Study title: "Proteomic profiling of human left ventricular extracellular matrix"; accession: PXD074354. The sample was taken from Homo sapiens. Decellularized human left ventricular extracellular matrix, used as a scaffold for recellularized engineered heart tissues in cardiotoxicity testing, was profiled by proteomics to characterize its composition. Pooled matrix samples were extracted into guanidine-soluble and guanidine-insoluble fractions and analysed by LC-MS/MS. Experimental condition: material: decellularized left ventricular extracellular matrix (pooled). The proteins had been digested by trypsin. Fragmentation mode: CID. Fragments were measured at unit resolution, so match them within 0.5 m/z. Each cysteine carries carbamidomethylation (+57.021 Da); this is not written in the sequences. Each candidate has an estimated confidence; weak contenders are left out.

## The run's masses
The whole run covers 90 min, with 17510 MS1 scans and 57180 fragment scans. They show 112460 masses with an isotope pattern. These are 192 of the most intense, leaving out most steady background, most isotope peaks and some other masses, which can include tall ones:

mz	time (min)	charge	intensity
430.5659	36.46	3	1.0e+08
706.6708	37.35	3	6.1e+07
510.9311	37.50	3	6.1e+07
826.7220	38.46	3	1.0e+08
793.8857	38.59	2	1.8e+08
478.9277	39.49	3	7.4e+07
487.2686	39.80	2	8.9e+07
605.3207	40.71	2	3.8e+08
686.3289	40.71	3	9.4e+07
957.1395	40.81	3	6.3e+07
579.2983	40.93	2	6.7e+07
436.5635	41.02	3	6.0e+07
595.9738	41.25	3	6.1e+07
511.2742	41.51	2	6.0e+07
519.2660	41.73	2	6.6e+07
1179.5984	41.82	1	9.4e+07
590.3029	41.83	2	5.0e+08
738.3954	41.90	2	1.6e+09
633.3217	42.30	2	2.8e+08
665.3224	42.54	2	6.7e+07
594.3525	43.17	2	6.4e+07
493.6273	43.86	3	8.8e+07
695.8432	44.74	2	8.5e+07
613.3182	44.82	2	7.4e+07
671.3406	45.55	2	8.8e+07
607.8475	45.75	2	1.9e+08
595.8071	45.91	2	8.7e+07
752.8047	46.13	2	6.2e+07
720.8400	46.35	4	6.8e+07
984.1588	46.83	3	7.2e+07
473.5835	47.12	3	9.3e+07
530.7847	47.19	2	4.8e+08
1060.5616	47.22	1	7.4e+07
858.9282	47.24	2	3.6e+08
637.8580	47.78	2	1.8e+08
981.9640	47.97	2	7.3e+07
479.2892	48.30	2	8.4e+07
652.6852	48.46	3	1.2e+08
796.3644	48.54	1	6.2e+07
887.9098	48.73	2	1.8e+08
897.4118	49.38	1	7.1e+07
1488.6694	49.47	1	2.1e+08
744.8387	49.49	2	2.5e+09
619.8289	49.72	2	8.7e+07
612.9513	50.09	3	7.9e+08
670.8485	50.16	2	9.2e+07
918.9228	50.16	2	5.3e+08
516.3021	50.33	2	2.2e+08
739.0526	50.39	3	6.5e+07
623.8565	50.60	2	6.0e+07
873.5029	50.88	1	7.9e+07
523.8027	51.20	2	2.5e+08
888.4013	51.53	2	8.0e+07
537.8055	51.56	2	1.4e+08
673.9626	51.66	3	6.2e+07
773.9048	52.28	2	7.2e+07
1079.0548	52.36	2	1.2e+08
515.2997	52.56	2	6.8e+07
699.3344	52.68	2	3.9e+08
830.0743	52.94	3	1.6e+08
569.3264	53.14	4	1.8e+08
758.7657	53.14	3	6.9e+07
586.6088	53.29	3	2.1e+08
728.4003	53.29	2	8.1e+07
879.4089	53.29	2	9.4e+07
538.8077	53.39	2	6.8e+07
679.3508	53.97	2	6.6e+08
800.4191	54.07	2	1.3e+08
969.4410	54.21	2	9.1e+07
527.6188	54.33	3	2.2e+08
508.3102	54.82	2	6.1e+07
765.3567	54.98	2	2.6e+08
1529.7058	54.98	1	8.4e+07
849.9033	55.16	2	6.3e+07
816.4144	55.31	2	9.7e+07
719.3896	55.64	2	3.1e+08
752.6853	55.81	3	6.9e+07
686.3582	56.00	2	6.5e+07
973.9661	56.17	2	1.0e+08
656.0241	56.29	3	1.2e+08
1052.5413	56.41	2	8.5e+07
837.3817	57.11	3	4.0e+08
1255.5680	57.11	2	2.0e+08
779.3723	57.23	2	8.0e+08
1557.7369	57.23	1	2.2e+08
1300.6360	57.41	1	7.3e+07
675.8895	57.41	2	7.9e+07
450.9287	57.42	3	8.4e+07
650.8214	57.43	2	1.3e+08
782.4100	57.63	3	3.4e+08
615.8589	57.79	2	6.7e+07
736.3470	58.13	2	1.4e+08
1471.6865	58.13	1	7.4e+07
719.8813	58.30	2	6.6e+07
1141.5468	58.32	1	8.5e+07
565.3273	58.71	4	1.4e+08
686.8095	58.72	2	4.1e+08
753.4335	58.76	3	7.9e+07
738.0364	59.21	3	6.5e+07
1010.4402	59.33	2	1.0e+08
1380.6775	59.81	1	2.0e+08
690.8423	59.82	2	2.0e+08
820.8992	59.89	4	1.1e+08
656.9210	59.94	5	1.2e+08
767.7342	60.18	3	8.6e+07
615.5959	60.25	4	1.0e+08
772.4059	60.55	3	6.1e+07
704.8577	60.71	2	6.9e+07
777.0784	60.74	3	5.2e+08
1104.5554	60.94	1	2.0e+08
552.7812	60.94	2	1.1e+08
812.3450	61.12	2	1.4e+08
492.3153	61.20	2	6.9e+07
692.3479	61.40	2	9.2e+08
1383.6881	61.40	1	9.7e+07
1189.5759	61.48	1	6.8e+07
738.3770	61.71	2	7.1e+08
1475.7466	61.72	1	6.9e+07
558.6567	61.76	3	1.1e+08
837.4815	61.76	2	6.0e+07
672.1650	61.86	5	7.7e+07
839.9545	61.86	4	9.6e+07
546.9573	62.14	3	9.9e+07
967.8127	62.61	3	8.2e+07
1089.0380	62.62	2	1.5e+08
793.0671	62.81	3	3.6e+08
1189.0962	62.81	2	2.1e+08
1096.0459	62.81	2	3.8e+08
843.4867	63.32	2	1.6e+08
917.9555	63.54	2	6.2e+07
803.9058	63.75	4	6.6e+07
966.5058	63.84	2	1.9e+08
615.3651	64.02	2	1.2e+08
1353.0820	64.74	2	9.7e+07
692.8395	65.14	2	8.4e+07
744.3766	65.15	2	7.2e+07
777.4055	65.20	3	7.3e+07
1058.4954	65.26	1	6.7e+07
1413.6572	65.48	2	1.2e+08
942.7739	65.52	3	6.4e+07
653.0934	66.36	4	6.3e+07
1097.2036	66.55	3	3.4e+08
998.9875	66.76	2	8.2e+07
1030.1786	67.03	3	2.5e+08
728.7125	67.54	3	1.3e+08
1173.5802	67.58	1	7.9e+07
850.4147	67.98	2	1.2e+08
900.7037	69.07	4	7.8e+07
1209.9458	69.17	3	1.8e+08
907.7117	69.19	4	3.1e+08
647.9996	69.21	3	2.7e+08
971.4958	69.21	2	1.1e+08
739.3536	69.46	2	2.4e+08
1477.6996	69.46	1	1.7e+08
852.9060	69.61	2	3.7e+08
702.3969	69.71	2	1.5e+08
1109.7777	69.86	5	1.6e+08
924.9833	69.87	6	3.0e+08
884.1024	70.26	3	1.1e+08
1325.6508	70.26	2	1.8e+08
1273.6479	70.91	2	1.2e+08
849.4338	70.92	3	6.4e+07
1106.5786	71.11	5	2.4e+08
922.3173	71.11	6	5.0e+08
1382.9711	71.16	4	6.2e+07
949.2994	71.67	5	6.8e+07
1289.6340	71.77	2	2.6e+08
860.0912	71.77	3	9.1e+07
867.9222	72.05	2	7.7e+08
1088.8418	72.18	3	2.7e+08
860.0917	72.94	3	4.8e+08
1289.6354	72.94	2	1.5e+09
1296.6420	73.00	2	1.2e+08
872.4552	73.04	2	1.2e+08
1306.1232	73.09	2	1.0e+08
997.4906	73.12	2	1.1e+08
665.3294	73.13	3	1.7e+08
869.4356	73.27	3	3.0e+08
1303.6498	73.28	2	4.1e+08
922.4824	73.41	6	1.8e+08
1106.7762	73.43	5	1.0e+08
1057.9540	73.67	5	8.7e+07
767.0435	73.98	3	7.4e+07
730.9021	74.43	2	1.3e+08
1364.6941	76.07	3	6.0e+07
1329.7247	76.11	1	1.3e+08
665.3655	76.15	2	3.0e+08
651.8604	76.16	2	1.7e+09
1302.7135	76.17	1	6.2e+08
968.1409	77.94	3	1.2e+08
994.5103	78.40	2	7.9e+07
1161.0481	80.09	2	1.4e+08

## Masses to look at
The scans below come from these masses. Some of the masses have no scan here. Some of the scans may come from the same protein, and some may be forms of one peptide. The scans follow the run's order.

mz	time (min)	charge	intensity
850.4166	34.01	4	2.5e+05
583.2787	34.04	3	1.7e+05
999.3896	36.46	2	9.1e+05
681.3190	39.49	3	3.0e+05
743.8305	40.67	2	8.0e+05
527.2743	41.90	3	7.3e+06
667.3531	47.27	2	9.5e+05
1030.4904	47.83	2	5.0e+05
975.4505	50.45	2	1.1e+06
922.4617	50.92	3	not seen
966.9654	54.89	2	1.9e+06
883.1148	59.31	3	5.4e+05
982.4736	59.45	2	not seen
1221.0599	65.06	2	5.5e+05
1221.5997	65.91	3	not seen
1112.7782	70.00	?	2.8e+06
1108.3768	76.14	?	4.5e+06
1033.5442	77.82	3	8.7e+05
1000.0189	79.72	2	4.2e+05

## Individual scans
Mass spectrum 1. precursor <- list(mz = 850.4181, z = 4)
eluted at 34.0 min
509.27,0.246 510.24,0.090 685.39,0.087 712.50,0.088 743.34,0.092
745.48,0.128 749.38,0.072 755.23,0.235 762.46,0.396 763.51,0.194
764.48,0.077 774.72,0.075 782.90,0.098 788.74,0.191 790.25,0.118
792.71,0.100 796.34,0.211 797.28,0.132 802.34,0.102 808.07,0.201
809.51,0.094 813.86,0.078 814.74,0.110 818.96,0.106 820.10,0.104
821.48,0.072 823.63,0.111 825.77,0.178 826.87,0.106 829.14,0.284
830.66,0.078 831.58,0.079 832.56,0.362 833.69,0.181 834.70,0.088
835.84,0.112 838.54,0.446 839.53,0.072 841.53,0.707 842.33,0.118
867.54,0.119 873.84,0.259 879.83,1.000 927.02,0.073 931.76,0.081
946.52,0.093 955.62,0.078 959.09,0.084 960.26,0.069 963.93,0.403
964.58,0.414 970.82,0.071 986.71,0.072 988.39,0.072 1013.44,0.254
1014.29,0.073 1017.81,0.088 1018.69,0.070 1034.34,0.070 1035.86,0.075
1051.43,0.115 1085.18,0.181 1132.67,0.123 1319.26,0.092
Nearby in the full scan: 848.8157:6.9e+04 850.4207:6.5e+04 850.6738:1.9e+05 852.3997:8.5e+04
Identified fragments: y4 = 509.27, y7 +PGV = 762.46, y10 +GQS = 1034.34, y19^2+ = 963.93, b16^2+ = 838.54, b18^2+ +VS = 931.76, b20^2+ +GD = 1017.81, b22^2+ +TE = 1132.67, b26^2+ = 1319.26, b26^3+ = 879.83, b29^3+ +PGV = 964.58, b30^3+ +F = 1013.44, b31^3+ +N = 1051.43, b32^3+ +T = 1085.18, y7-17 = 745.48, y8-18 = 831.58, y4 iso1 = 510.24, y7 iso1 = 763.51
Matches:
- TRAPGLSSQ(deam)HPKPDTTVSGDTETGQSPGVFNTK, 45%
- TRAPGLSSQHPKPDTTVSGDTETGQSPGVFNTK isolated at M+1, 10%
- anything else, 45%
From: EMILIN-2 (EMILIN2, Q9BXX0), if the peptide is right

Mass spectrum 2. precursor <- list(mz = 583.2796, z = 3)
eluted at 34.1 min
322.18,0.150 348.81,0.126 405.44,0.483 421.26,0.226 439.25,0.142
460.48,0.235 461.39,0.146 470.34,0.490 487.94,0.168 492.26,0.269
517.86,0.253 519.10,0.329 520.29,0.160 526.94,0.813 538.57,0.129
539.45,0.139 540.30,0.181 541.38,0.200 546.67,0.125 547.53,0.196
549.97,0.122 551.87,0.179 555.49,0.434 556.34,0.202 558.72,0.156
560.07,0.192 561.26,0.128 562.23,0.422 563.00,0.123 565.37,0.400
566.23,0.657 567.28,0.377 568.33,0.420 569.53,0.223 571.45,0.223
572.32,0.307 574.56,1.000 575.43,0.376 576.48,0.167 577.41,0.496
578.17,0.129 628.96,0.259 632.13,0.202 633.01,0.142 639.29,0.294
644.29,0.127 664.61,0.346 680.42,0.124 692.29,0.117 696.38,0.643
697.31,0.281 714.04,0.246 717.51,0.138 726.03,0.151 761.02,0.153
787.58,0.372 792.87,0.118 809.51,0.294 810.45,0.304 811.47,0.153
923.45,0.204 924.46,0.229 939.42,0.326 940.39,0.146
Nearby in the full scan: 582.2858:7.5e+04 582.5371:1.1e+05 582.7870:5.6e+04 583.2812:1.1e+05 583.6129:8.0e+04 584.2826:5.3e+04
Identified fragments: y7 = 939.42, y7^2+ = 470.34, y8^2+ +L = 526.94, y10^2+ +IP = 632.13, b6 = 696.38, b6^2+ = 348.81, b7 +L = 809.51, b7^2+ = 405.44, b13^2+ = 787.58, precursor-18^3+ = 577.41, b6 iso1 = 697.31, y7 iso1 = 940.39
Matches:
- REEAIPLPCM(ox)CVTR, 90%
From: F-box only protein 30 (FBXO30, Q8TB52)

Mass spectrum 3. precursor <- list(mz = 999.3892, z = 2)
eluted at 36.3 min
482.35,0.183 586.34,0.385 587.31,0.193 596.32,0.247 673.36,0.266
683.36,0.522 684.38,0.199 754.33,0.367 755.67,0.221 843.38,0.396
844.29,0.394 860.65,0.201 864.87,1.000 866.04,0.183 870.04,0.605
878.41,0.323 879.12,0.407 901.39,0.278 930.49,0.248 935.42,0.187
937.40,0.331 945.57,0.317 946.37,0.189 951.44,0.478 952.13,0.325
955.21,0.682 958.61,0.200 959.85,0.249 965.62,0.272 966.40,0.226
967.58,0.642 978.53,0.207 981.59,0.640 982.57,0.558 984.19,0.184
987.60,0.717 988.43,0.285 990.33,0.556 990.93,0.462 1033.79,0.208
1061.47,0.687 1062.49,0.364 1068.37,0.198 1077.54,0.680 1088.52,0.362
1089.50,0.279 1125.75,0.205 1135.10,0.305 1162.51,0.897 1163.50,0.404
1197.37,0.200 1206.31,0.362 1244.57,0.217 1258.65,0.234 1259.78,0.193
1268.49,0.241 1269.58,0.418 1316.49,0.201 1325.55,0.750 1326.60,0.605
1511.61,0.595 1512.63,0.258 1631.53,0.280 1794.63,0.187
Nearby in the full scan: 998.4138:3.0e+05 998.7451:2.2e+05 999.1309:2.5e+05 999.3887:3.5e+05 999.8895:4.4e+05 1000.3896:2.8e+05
Identified fragments: y4 = 482.35, y5 +N = 596.32, y6 +S = 683.36, y7 +A = 754.33, y8 +M(ox) = 901.39, y9 +C = 1061.47, y10 +T = 1162.51, y11 +Y = 1325.55, y13 +GE = 1511.61, y15^2+ +DE = 878.41, b6 = 673.36, b8 +YT = 937.40, b10 +CM(ox) = 1244.57, b14 = 1631.53, b15 +Y = 1794.63, precursor-18^2+ = 990.33, y6 iso1 = 684.38, y9 iso1 = 1062.49, y10 iso1 = 1163.50, y11 iso1 = 1326.60, y13 iso1 = 1512.63
Matches:
- LEDEGEYTCM(ox)ASNDYGK, 99%
From: Titin (TTN, Q8WZ42)

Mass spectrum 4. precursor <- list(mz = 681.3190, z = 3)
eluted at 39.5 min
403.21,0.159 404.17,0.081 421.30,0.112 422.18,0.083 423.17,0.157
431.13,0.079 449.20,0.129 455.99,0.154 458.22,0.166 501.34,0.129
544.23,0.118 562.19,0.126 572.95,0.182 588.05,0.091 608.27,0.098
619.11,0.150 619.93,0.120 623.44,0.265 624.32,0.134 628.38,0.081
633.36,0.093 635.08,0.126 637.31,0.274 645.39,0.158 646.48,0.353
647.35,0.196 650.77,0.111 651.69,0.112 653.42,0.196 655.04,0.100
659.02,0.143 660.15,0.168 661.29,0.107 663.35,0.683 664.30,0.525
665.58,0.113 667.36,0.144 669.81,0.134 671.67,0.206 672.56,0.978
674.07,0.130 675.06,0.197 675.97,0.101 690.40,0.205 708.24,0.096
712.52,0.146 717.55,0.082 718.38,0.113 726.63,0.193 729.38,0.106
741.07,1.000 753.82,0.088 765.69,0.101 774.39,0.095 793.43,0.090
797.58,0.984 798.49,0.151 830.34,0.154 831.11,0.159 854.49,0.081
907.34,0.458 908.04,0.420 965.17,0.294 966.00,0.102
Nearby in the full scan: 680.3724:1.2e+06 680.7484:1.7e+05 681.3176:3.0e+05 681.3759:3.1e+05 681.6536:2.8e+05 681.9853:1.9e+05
Identified fragments: y4 = 458.22, y11^2+ = 690.40, y12^2+ +T = 741.07, y13^2+ +I = 797.58, y15^2+ +GY = 907.34, y16^2+ +D = 965.17, b4 = 449.20, b5 +I = 562.19, b6 +T = 663.35, b4-18 = 431.13, b5-18 = 544.23
Matches:
- IDGYITSYREEEQPADR, 99%
From: Titin (TTN, Q8WZ42)

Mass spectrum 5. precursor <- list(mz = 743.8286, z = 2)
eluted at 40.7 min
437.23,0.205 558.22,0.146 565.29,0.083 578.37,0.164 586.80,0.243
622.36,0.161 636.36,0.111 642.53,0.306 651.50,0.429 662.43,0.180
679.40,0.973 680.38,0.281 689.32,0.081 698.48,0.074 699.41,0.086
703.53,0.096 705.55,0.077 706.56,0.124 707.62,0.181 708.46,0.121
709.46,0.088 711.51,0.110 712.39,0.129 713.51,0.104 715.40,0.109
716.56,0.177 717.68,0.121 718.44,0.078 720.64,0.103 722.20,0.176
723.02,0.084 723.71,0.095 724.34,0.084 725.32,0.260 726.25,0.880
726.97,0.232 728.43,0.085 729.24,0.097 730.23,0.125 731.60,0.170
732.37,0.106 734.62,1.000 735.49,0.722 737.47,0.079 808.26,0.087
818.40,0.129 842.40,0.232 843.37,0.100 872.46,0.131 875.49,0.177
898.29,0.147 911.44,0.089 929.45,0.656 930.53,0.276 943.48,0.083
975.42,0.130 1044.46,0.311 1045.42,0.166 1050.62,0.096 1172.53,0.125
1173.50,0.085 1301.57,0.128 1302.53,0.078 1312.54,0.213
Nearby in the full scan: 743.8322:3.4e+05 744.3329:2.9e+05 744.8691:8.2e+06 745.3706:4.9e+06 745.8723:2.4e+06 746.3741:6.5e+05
Identified fragments: y3 +FDR = 437.23, y4 +K = 565.29, y5 +G = 622.36, y6 +G = 679.40, y7 +Y = 842.40, y8 +S = 929.45, y9 +D = 1044.46, y10 +Q = 1172.53, y10^2+ = 586.80, y11 +E = 1301.57, y11^2+ = 651.50, y12^2+ +Q = 715.40, b5 = 558.22, b7 +SY = 808.26, b12 = 1312.54, y8-18 = 911.44, y11-18^2+ = 642.53, precursor-18^2+ = 734.62, y6 iso1 = 680.38, y7 iso1 = 843.37, y8 iso1 = 930.53, y9 iso1 = 1045.42, y10 iso1 = 1173.50, y11 iso1 = 1302.53
Matches:
- GQEQDSYGGKFDR, 99%
From: Serum amyloid P-component (APCS, P02743)

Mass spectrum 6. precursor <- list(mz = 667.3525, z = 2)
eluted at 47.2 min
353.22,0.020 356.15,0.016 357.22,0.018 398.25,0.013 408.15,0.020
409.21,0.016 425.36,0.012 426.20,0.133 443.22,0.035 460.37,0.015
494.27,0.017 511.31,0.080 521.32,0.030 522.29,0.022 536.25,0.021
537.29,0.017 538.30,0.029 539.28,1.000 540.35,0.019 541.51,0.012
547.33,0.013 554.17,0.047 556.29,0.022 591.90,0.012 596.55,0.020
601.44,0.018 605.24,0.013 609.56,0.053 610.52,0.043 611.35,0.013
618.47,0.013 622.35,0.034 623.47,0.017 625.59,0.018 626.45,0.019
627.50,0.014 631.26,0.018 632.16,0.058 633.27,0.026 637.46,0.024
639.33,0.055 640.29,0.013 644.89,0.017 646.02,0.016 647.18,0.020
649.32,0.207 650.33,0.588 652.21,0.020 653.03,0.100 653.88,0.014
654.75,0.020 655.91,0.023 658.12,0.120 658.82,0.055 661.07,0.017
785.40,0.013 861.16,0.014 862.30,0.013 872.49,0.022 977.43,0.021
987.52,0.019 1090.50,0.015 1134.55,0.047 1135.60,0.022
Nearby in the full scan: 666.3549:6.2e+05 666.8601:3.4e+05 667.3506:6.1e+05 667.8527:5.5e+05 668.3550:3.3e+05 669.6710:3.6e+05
Identified fragments: y8 = 872.49, y10 +FD = 1134.55, b9 = 977.43, a5 = 521.32, precursor-18^2+ = 658.12, y10 iso1 = 1135.60
Matches:
- AKFDSALEDLPK, 90%
From: Isoform 6 of PDZ and LIM domain protein 5 (PDLIM5, Q96HC4-6)

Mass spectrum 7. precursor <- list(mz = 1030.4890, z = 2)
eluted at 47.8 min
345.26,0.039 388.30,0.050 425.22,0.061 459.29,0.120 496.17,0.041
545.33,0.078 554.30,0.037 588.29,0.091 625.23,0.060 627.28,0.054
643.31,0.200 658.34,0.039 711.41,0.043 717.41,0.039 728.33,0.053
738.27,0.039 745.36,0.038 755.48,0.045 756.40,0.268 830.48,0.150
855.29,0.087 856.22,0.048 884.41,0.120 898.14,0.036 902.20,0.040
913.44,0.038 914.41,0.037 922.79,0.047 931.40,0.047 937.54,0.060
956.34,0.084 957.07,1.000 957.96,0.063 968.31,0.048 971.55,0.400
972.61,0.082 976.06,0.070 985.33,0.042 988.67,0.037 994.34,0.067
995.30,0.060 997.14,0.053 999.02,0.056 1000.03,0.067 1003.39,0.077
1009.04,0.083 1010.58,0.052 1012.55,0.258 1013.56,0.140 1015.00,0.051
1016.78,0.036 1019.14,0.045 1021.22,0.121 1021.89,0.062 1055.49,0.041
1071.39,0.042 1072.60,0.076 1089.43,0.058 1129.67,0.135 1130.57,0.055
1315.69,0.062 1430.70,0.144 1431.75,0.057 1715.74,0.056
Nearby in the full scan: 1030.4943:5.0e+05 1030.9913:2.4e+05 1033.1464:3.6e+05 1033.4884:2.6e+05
Identified fragments: y3 +VAR = 345.26, y5 +TV = 545.33, y9 = 971.55, y10 +T = 1072.60, y11 +G = 1129.67, y13 +GE = 1315.69, y14 +N(deam) = 1430.70, y18^2+ = 937.54, b7 = 745.36, b9 +GE = 931.40, b11 +GT = 1089.43, b17 = 1715.74, y10-17 = 1055.49, b7-17 = 728.33, b9-18 = 913.44, b11-18 = 1071.39, a7 = 717.41, precursor-18^2+ = 1021.22, y9 iso1 = 972.61, y11 iso1 = 1130.57, y14 iso1 = 1431.75
Matches:
- VSAENEN(deam)GEGTPSEITVVAR, 98%
From: Titin (TTN, Q8WZ42)

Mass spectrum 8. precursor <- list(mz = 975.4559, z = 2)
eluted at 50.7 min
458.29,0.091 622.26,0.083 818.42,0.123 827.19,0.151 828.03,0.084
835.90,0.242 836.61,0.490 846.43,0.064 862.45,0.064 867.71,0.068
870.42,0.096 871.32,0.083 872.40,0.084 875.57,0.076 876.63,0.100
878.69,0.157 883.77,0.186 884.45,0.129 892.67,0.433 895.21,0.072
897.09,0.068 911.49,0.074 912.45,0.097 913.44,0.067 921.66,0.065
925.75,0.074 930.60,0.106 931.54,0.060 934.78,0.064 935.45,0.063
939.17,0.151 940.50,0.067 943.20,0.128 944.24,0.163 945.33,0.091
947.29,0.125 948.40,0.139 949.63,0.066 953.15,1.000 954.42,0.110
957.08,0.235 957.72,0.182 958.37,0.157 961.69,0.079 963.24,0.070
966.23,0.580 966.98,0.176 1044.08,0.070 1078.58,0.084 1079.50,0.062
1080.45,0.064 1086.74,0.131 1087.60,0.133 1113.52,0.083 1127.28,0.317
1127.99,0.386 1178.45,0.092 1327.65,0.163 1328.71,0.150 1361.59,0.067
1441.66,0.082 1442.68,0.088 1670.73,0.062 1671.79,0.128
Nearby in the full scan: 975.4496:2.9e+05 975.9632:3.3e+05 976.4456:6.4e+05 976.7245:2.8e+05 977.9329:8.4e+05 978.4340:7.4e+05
Identified fragments: y4 = 458.29, y10 = 1087.60, y12 +NC = 1361.59, y16^2+ = 876.63, y9-18 = 954.42, y13-18 = 1442.68, b8-17 = 846.43, precursor-18^2+ = 966.23
Matches:
- VVSGM(ox)VNCN(deam)DDQGVLLGR, 25%
- VVSGM(ox)VN(deam)CNDDQGVLLGR, 15%
- VVSGM(ox)VNCNDDQ(deam)GVLLGR, 5%
- anything else, 55%
Same sequence; the site is what is uncertain.
From: Protein-glutamine gamma-glutamyltransferase 2 (TGM2, P21980), if the peptide is right

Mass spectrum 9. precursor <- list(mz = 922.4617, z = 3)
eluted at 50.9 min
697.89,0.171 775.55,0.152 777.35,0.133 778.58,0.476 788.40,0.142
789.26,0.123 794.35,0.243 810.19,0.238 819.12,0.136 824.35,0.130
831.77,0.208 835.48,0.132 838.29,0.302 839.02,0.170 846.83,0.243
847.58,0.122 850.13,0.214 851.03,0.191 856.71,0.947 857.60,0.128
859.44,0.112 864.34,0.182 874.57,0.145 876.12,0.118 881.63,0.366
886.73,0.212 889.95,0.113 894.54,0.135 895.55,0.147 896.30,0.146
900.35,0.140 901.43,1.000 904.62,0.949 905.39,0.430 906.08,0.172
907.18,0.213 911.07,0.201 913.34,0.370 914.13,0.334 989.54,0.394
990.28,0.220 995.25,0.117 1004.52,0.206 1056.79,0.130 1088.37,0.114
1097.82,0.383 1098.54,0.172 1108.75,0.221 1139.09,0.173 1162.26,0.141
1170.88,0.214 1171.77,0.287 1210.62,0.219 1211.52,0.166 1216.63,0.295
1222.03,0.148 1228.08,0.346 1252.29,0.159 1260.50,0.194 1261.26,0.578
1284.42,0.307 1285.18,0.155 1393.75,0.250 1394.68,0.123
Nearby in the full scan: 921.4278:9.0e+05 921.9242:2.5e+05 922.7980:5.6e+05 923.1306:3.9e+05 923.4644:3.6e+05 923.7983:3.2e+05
Identified fragments: y7 = 777.35, y9 +VQ = 1004.52, y11 +PD = 1216.63, y14^2+ +PKN = 778.58, y15^2+ +H = 846.83, y16^2+ +D = 904.62, y18^2+ +GI = 989.54, y20^2+ +TD = 1097.82, y23^2+ +LLM(ox) = 1284.42, y23^3+ = 856.71, b7 = 788.40, b11 = 1210.62, b14^2+ +PKN = 775.55, b16^2+ +PD = 881.63, b18^2+ +VQ = 995.25, b11 iso1 = 1211.52
Matches:
- VVLLM(ox)TDGIDHPKNPDVQSISEDAR, 99%
From: Collagen alpha-1(XXVIII) chain (COL28A1, Q2UY09)

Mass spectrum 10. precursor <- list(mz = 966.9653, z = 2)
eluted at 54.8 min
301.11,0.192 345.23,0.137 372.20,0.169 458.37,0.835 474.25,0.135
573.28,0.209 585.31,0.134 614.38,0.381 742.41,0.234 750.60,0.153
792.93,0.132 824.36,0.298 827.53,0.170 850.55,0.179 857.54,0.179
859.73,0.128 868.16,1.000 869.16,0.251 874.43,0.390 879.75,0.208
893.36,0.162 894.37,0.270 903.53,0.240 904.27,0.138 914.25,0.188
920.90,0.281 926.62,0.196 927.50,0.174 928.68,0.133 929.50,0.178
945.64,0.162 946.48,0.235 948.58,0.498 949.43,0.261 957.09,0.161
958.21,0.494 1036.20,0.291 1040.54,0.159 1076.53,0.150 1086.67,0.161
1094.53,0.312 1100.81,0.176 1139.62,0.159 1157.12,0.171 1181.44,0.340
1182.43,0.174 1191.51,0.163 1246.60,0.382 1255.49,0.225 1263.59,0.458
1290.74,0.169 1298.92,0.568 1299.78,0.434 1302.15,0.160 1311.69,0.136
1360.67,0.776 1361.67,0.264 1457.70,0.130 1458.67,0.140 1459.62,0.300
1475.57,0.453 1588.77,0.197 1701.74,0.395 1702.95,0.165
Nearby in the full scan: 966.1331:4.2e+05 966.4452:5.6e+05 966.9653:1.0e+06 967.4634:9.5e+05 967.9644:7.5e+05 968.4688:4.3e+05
Identified fragments: y3 +LGR = 345.23, y4 +L = 458.37, y6 +GV = 614.38, y7 +Q = 742.41, y8 +D = 857.54, y10 +ND = 1086.67, y11 +C = 1246.60, y12 +N = 1360.67, y13 +V = 1459.62, y15^2+ +GM = 824.36, y16^2+ +S = 868.16, b5 = 474.25, b6 +V = 573.28, b10 = 1076.53, b11 +D = 1191.51, b14 +QGV = 1475.57, b15 +L = 1588.77, b16 +L = 1701.74, b14-17 = 1458.67, precursor-18^2+ = 958.21, y12 iso1 = 1361.67
Matches:
- VVSGMVNCNDDQGVLLGR, 99%
From: Protein-glutamine gamma-glutamyltransferase 2 (TGM2, P21980)

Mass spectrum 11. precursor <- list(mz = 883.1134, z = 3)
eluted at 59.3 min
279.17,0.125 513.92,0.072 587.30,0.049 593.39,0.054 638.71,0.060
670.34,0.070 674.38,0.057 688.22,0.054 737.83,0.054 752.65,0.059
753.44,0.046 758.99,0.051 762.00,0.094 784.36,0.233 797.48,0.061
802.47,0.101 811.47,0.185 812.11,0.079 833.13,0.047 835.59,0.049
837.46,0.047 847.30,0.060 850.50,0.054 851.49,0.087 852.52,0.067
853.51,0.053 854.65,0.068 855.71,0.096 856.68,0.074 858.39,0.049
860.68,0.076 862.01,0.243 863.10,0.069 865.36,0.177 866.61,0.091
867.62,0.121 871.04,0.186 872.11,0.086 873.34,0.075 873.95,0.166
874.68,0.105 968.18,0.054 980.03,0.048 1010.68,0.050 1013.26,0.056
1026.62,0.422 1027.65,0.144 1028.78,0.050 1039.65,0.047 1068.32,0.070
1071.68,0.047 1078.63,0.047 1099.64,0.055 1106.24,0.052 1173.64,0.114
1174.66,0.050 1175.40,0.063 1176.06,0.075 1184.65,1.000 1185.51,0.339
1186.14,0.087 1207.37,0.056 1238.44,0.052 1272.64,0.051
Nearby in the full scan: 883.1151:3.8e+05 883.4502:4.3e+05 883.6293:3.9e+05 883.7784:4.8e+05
Identified fragments: y9 = 1026.62, y10 +M(ox) = 1173.64, y10^2+ = 587.30, y11 +V = 1272.64, y19^2+ = 1106.24, b14^2+ = 811.47, b14-18^2+ = 802.47, y9 iso1 = 1027.65, y10 iso1 = 1174.66
Matches:
- (pyro)-QVLLKEEHSDNVVM(ox)PPDQIIESK, 90%
From: Titin (TTN, Q8WZ42)

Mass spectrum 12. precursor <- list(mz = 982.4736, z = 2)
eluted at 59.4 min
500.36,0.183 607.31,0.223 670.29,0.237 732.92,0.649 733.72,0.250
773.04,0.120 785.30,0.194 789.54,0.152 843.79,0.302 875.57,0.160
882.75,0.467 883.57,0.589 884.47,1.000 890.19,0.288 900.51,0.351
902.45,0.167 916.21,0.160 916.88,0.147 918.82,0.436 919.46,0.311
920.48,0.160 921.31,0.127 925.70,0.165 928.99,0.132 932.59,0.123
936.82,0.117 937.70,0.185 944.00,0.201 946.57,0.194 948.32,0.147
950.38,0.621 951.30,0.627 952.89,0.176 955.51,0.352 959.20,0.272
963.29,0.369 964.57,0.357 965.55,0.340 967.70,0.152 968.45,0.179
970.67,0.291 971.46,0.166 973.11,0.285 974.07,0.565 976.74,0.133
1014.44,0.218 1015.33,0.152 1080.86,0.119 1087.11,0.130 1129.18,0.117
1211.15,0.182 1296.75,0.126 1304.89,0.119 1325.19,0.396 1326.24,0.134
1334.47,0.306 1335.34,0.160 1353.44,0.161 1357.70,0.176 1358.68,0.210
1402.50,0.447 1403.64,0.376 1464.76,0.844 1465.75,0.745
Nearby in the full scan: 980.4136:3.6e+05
Identified fragments: y5 = 607.31, y8 +PFV = 950.38, y11 +M(ox)AQ = 1296.75, y13 +PA = 1464.76, y13^2+ = 732.92, y14^2+ +I = 789.54, y16^2+ +GE = 882.75, b5 = 500.36, b10 = 1014.44, b13 +PFV = 1357.70, b10 iso1 = 1015.33, y13 iso1 = 1465.75
Matches:
- SLGEIPAM(ox)AQPFVSSEER, 70%
- anything else, 30%
From: Glycogenin-1 (GYG1, P46976), if the peptide is right

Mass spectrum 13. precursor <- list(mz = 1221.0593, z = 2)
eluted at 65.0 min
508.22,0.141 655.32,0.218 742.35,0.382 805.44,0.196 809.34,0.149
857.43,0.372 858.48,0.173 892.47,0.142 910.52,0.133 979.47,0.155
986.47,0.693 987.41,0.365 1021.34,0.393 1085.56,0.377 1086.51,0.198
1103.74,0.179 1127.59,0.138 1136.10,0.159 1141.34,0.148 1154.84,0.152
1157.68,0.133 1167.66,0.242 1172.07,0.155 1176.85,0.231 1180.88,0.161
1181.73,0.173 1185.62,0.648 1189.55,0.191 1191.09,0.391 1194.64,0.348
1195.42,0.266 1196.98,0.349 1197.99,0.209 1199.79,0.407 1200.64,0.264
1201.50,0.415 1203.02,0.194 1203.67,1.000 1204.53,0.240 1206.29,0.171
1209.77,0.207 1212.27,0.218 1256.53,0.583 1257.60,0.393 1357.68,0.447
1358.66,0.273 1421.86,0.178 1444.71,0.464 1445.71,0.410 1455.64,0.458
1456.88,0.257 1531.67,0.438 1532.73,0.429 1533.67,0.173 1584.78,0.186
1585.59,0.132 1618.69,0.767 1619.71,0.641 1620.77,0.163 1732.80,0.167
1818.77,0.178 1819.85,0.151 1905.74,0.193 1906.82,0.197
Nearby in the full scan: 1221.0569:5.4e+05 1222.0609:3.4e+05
Identified fragments: y4 = 508.22, y5 +F = 655.32, y6 +S = 742.35, y7 +D = 857.43, y8 +E = 986.47, y9 +V = 1085.56, y11 +GN = 1256.53, y12 +T = 1357.68, y13 +S = 1444.71, y14 +S = 1531.67, y15 +S = 1618.69, y17 +SL = 1818.77, y21^2+ = 1136.10, b9 = 910.52, b12 +SST = 1185.62, b15 +GNV = 1455.64, b16 +E = 1584.78, b8-18 = 805.44, b9-18 = 892.47, b10-18 = 979.47, b12-18 = 1167.66, precursor-18^2+ = 1212.27, y7 iso1 = 858.48, y8 iso1 = 987.41, y9 iso1 = 1086.51, y11 iso1 = 1257.60, y12 iso1 = 1358.66, y13 iso1 = 1445.71, y14 iso1 = 1532.73, b16 iso1 = 1585.59, y15 iso1 = 1619.71, y17 iso1 = 1819.85
Matches:
- VATTYSSLSSSTGNVEDSFEGFR, 99%
From: Isoform 6 of PDZ and LIM domain protein 5 (PDLIM5, Q96HC4-6)

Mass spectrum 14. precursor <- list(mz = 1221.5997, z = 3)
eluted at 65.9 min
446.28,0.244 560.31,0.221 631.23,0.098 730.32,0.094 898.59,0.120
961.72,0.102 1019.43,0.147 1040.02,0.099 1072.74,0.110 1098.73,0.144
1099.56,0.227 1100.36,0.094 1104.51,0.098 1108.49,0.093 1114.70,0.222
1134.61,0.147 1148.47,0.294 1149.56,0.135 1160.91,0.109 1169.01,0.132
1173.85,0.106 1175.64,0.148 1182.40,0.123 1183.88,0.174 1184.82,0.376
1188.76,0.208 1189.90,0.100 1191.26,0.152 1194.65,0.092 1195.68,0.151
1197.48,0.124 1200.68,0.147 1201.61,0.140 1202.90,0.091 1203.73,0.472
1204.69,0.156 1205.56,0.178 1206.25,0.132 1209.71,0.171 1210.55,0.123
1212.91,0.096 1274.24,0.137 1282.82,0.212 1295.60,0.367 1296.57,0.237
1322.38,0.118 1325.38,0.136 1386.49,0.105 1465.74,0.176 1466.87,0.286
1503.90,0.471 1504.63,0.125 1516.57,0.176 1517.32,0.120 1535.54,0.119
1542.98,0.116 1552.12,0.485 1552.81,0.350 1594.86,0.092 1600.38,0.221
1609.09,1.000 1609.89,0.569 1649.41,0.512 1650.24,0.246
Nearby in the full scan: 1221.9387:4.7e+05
Identified fragments: y4 = 446.28, y5 +N = 560.31, y6 +A = 631.23, y7 +V = 730.32, y9 +CE = 1019.43, y10 +E = 1148.47, y11 +F = 1295.60, y13 +AV = 1465.74, y14 +E = 1594.86, b10 = 898.59, b13 +PLT = 1209.71, b22^2+ = 1099.56, b23^2+ +A = 1134.61, b26^2+ +VFE = 1322.38, b28^2+ +CE = 1466.87, b29^2+ +V = 1516.57, b30^2+ +A = 1552.12, b31^2+ +N = 1609.09, b30-18^2+ = 1542.98, y34^3+ or b24^2+ = 1183.88, y10 iso1 = 1149.56, b13 iso1 = 1210.55, y11 iso1 = 1296.57
Matches:
- LTVAGGAISKPLTDQTVAESQEAVFECEVANPDSK isolated at M+1, 80%
- anything else, 20%
From: Titin (TTN, Q8WZ42), if the peptide is right

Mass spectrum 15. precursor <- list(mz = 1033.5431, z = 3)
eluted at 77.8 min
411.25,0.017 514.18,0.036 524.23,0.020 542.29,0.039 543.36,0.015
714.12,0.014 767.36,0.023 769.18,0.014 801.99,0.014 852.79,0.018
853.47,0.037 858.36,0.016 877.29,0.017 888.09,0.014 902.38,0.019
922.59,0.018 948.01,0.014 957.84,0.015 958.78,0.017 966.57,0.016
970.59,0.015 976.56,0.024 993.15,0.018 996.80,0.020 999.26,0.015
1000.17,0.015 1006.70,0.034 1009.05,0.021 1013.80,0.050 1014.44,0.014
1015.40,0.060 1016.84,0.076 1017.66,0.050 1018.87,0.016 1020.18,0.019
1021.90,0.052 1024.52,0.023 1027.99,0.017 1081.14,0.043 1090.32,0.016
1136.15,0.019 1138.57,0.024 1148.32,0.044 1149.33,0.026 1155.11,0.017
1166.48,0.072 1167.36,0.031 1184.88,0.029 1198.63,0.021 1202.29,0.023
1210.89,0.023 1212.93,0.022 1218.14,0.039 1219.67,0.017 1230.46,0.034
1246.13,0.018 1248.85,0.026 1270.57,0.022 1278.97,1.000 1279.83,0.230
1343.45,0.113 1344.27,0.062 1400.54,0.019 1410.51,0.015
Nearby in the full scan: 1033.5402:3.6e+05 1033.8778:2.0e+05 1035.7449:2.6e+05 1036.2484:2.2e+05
Identified fragments: y21^2+ = 1081.14, y26^2+ = 1278.97, y27^2+ +E = 1343.45, b5 = 542.29, b8 +PGA = 767.36, b5 iso1 = 543.36
Matches:
- GLELEPGAGLFVAQAGGADPDKFQGVIAELK isolated at M+1, 85%
- anything else, 15%
From: Collagen alpha-1(XVIII) chain (COL18A1, P39060)

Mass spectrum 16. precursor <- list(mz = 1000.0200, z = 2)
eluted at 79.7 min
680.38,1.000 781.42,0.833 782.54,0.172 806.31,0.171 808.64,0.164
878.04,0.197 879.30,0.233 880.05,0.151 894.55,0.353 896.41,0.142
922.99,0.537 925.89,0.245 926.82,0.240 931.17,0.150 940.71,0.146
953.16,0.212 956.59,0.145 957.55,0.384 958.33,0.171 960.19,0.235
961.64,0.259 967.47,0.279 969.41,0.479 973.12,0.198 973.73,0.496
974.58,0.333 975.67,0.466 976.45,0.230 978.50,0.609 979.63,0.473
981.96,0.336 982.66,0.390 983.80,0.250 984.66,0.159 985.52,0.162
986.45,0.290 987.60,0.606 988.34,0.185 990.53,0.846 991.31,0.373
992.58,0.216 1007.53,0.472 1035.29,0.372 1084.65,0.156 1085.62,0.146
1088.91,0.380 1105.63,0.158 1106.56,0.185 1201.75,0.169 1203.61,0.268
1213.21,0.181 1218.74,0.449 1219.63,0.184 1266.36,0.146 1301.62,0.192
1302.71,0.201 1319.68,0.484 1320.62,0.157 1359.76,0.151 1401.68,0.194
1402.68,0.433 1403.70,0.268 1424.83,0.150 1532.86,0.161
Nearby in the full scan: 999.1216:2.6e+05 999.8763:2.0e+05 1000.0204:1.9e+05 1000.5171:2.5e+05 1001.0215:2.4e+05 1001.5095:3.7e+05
Identified fragments: y6 = 680.38, y7 +T = 781.42, y8 +L = 894.55, y9 +L = 1007.53, y10 +V = 1106.56, y13 +FNG = 1424.83, b8 = 992.58, b9 +L = 1105.63, b10 +L = 1218.74, b11 +T = 1319.68, b10-17 = 1201.75, b11-17 = 1302.71, y7 iso1 = 782.54, b10 iso1 = 1219.63, b11 iso1 = 1320.62
Matches:
- IQWFFNGVLLTPSADYK, 90%
From: Titin (TTN, Q8WZ42)

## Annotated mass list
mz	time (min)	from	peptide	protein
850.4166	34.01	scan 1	TRAPGLSSQ(deam)HPKPDTTVSGDTETGQSPGVFNTK (only a guess)	EMILIN2, if the peptide is right
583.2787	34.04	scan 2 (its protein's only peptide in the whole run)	REEAIPLPCM(ox)CVTR	FBXO30 (rests on one peptide)
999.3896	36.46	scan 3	LEDEGEYTCM(ox)ASNDYGK	TTN
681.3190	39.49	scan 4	IDGYITSYREEEQPADR	TTN
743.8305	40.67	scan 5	GQEQDSYGGKFDR	APCS
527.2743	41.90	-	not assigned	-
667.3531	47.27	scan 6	AKFDSALEDLPK	PDLIM5
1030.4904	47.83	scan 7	VSAENEN(deam)GEGTPSEITVVAR	TTN
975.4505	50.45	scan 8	VVSGM(ox)VNCN(deam)DDQGVLLGR (only a guess)	TGM2, if the peptide is right
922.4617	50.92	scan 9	VVLLM(ox)TDGIDHPKNPDVQSISEDAR	COL28A1
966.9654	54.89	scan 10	VVSGMVNCNDDQGVLLGR	TGM2
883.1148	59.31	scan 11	(pyro)-QVLLKEEHSDNVVM(ox)PPDQIIESK	TTN
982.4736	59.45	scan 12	SLGEIPAM(ox)AQPFVSSEER (uncertain)	GYG1, if the peptide is right
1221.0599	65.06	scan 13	VATTYSSLSSSTGNVEDSFEGFR	PDLIM5
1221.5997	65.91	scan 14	LTVAGGAISKPLTDQTVAESQEAVFECEVANPDSK isolated at M+1 (uncertain)	TTN, if the peptide is right
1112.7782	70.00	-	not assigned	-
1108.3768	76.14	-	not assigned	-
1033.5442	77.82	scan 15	GLELEPGAGLFVAQAGGADPDKFQGVIAELK isolated at M+1	COL18A1
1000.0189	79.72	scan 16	IQWFFNGVLLTPSADYK	TTN

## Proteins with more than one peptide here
- Scans 3, 4, 7, 11 and 16: 5 peptides of Titin (TTN, Q8WZ42). These scans cover residues 3534-3550, 3567-3583, 4021-4043, 19757-19773 and 20882-20901 of its 34350 residues. Scan 14 may belong here too.
- Scans 6 and 13: 2 peptides of Isoform 6 of PDZ and LIM domain protein 5 (PDLIM5, Q96HC4-6). These scans cover residues 203-214 and 238-260 of its 625 residues.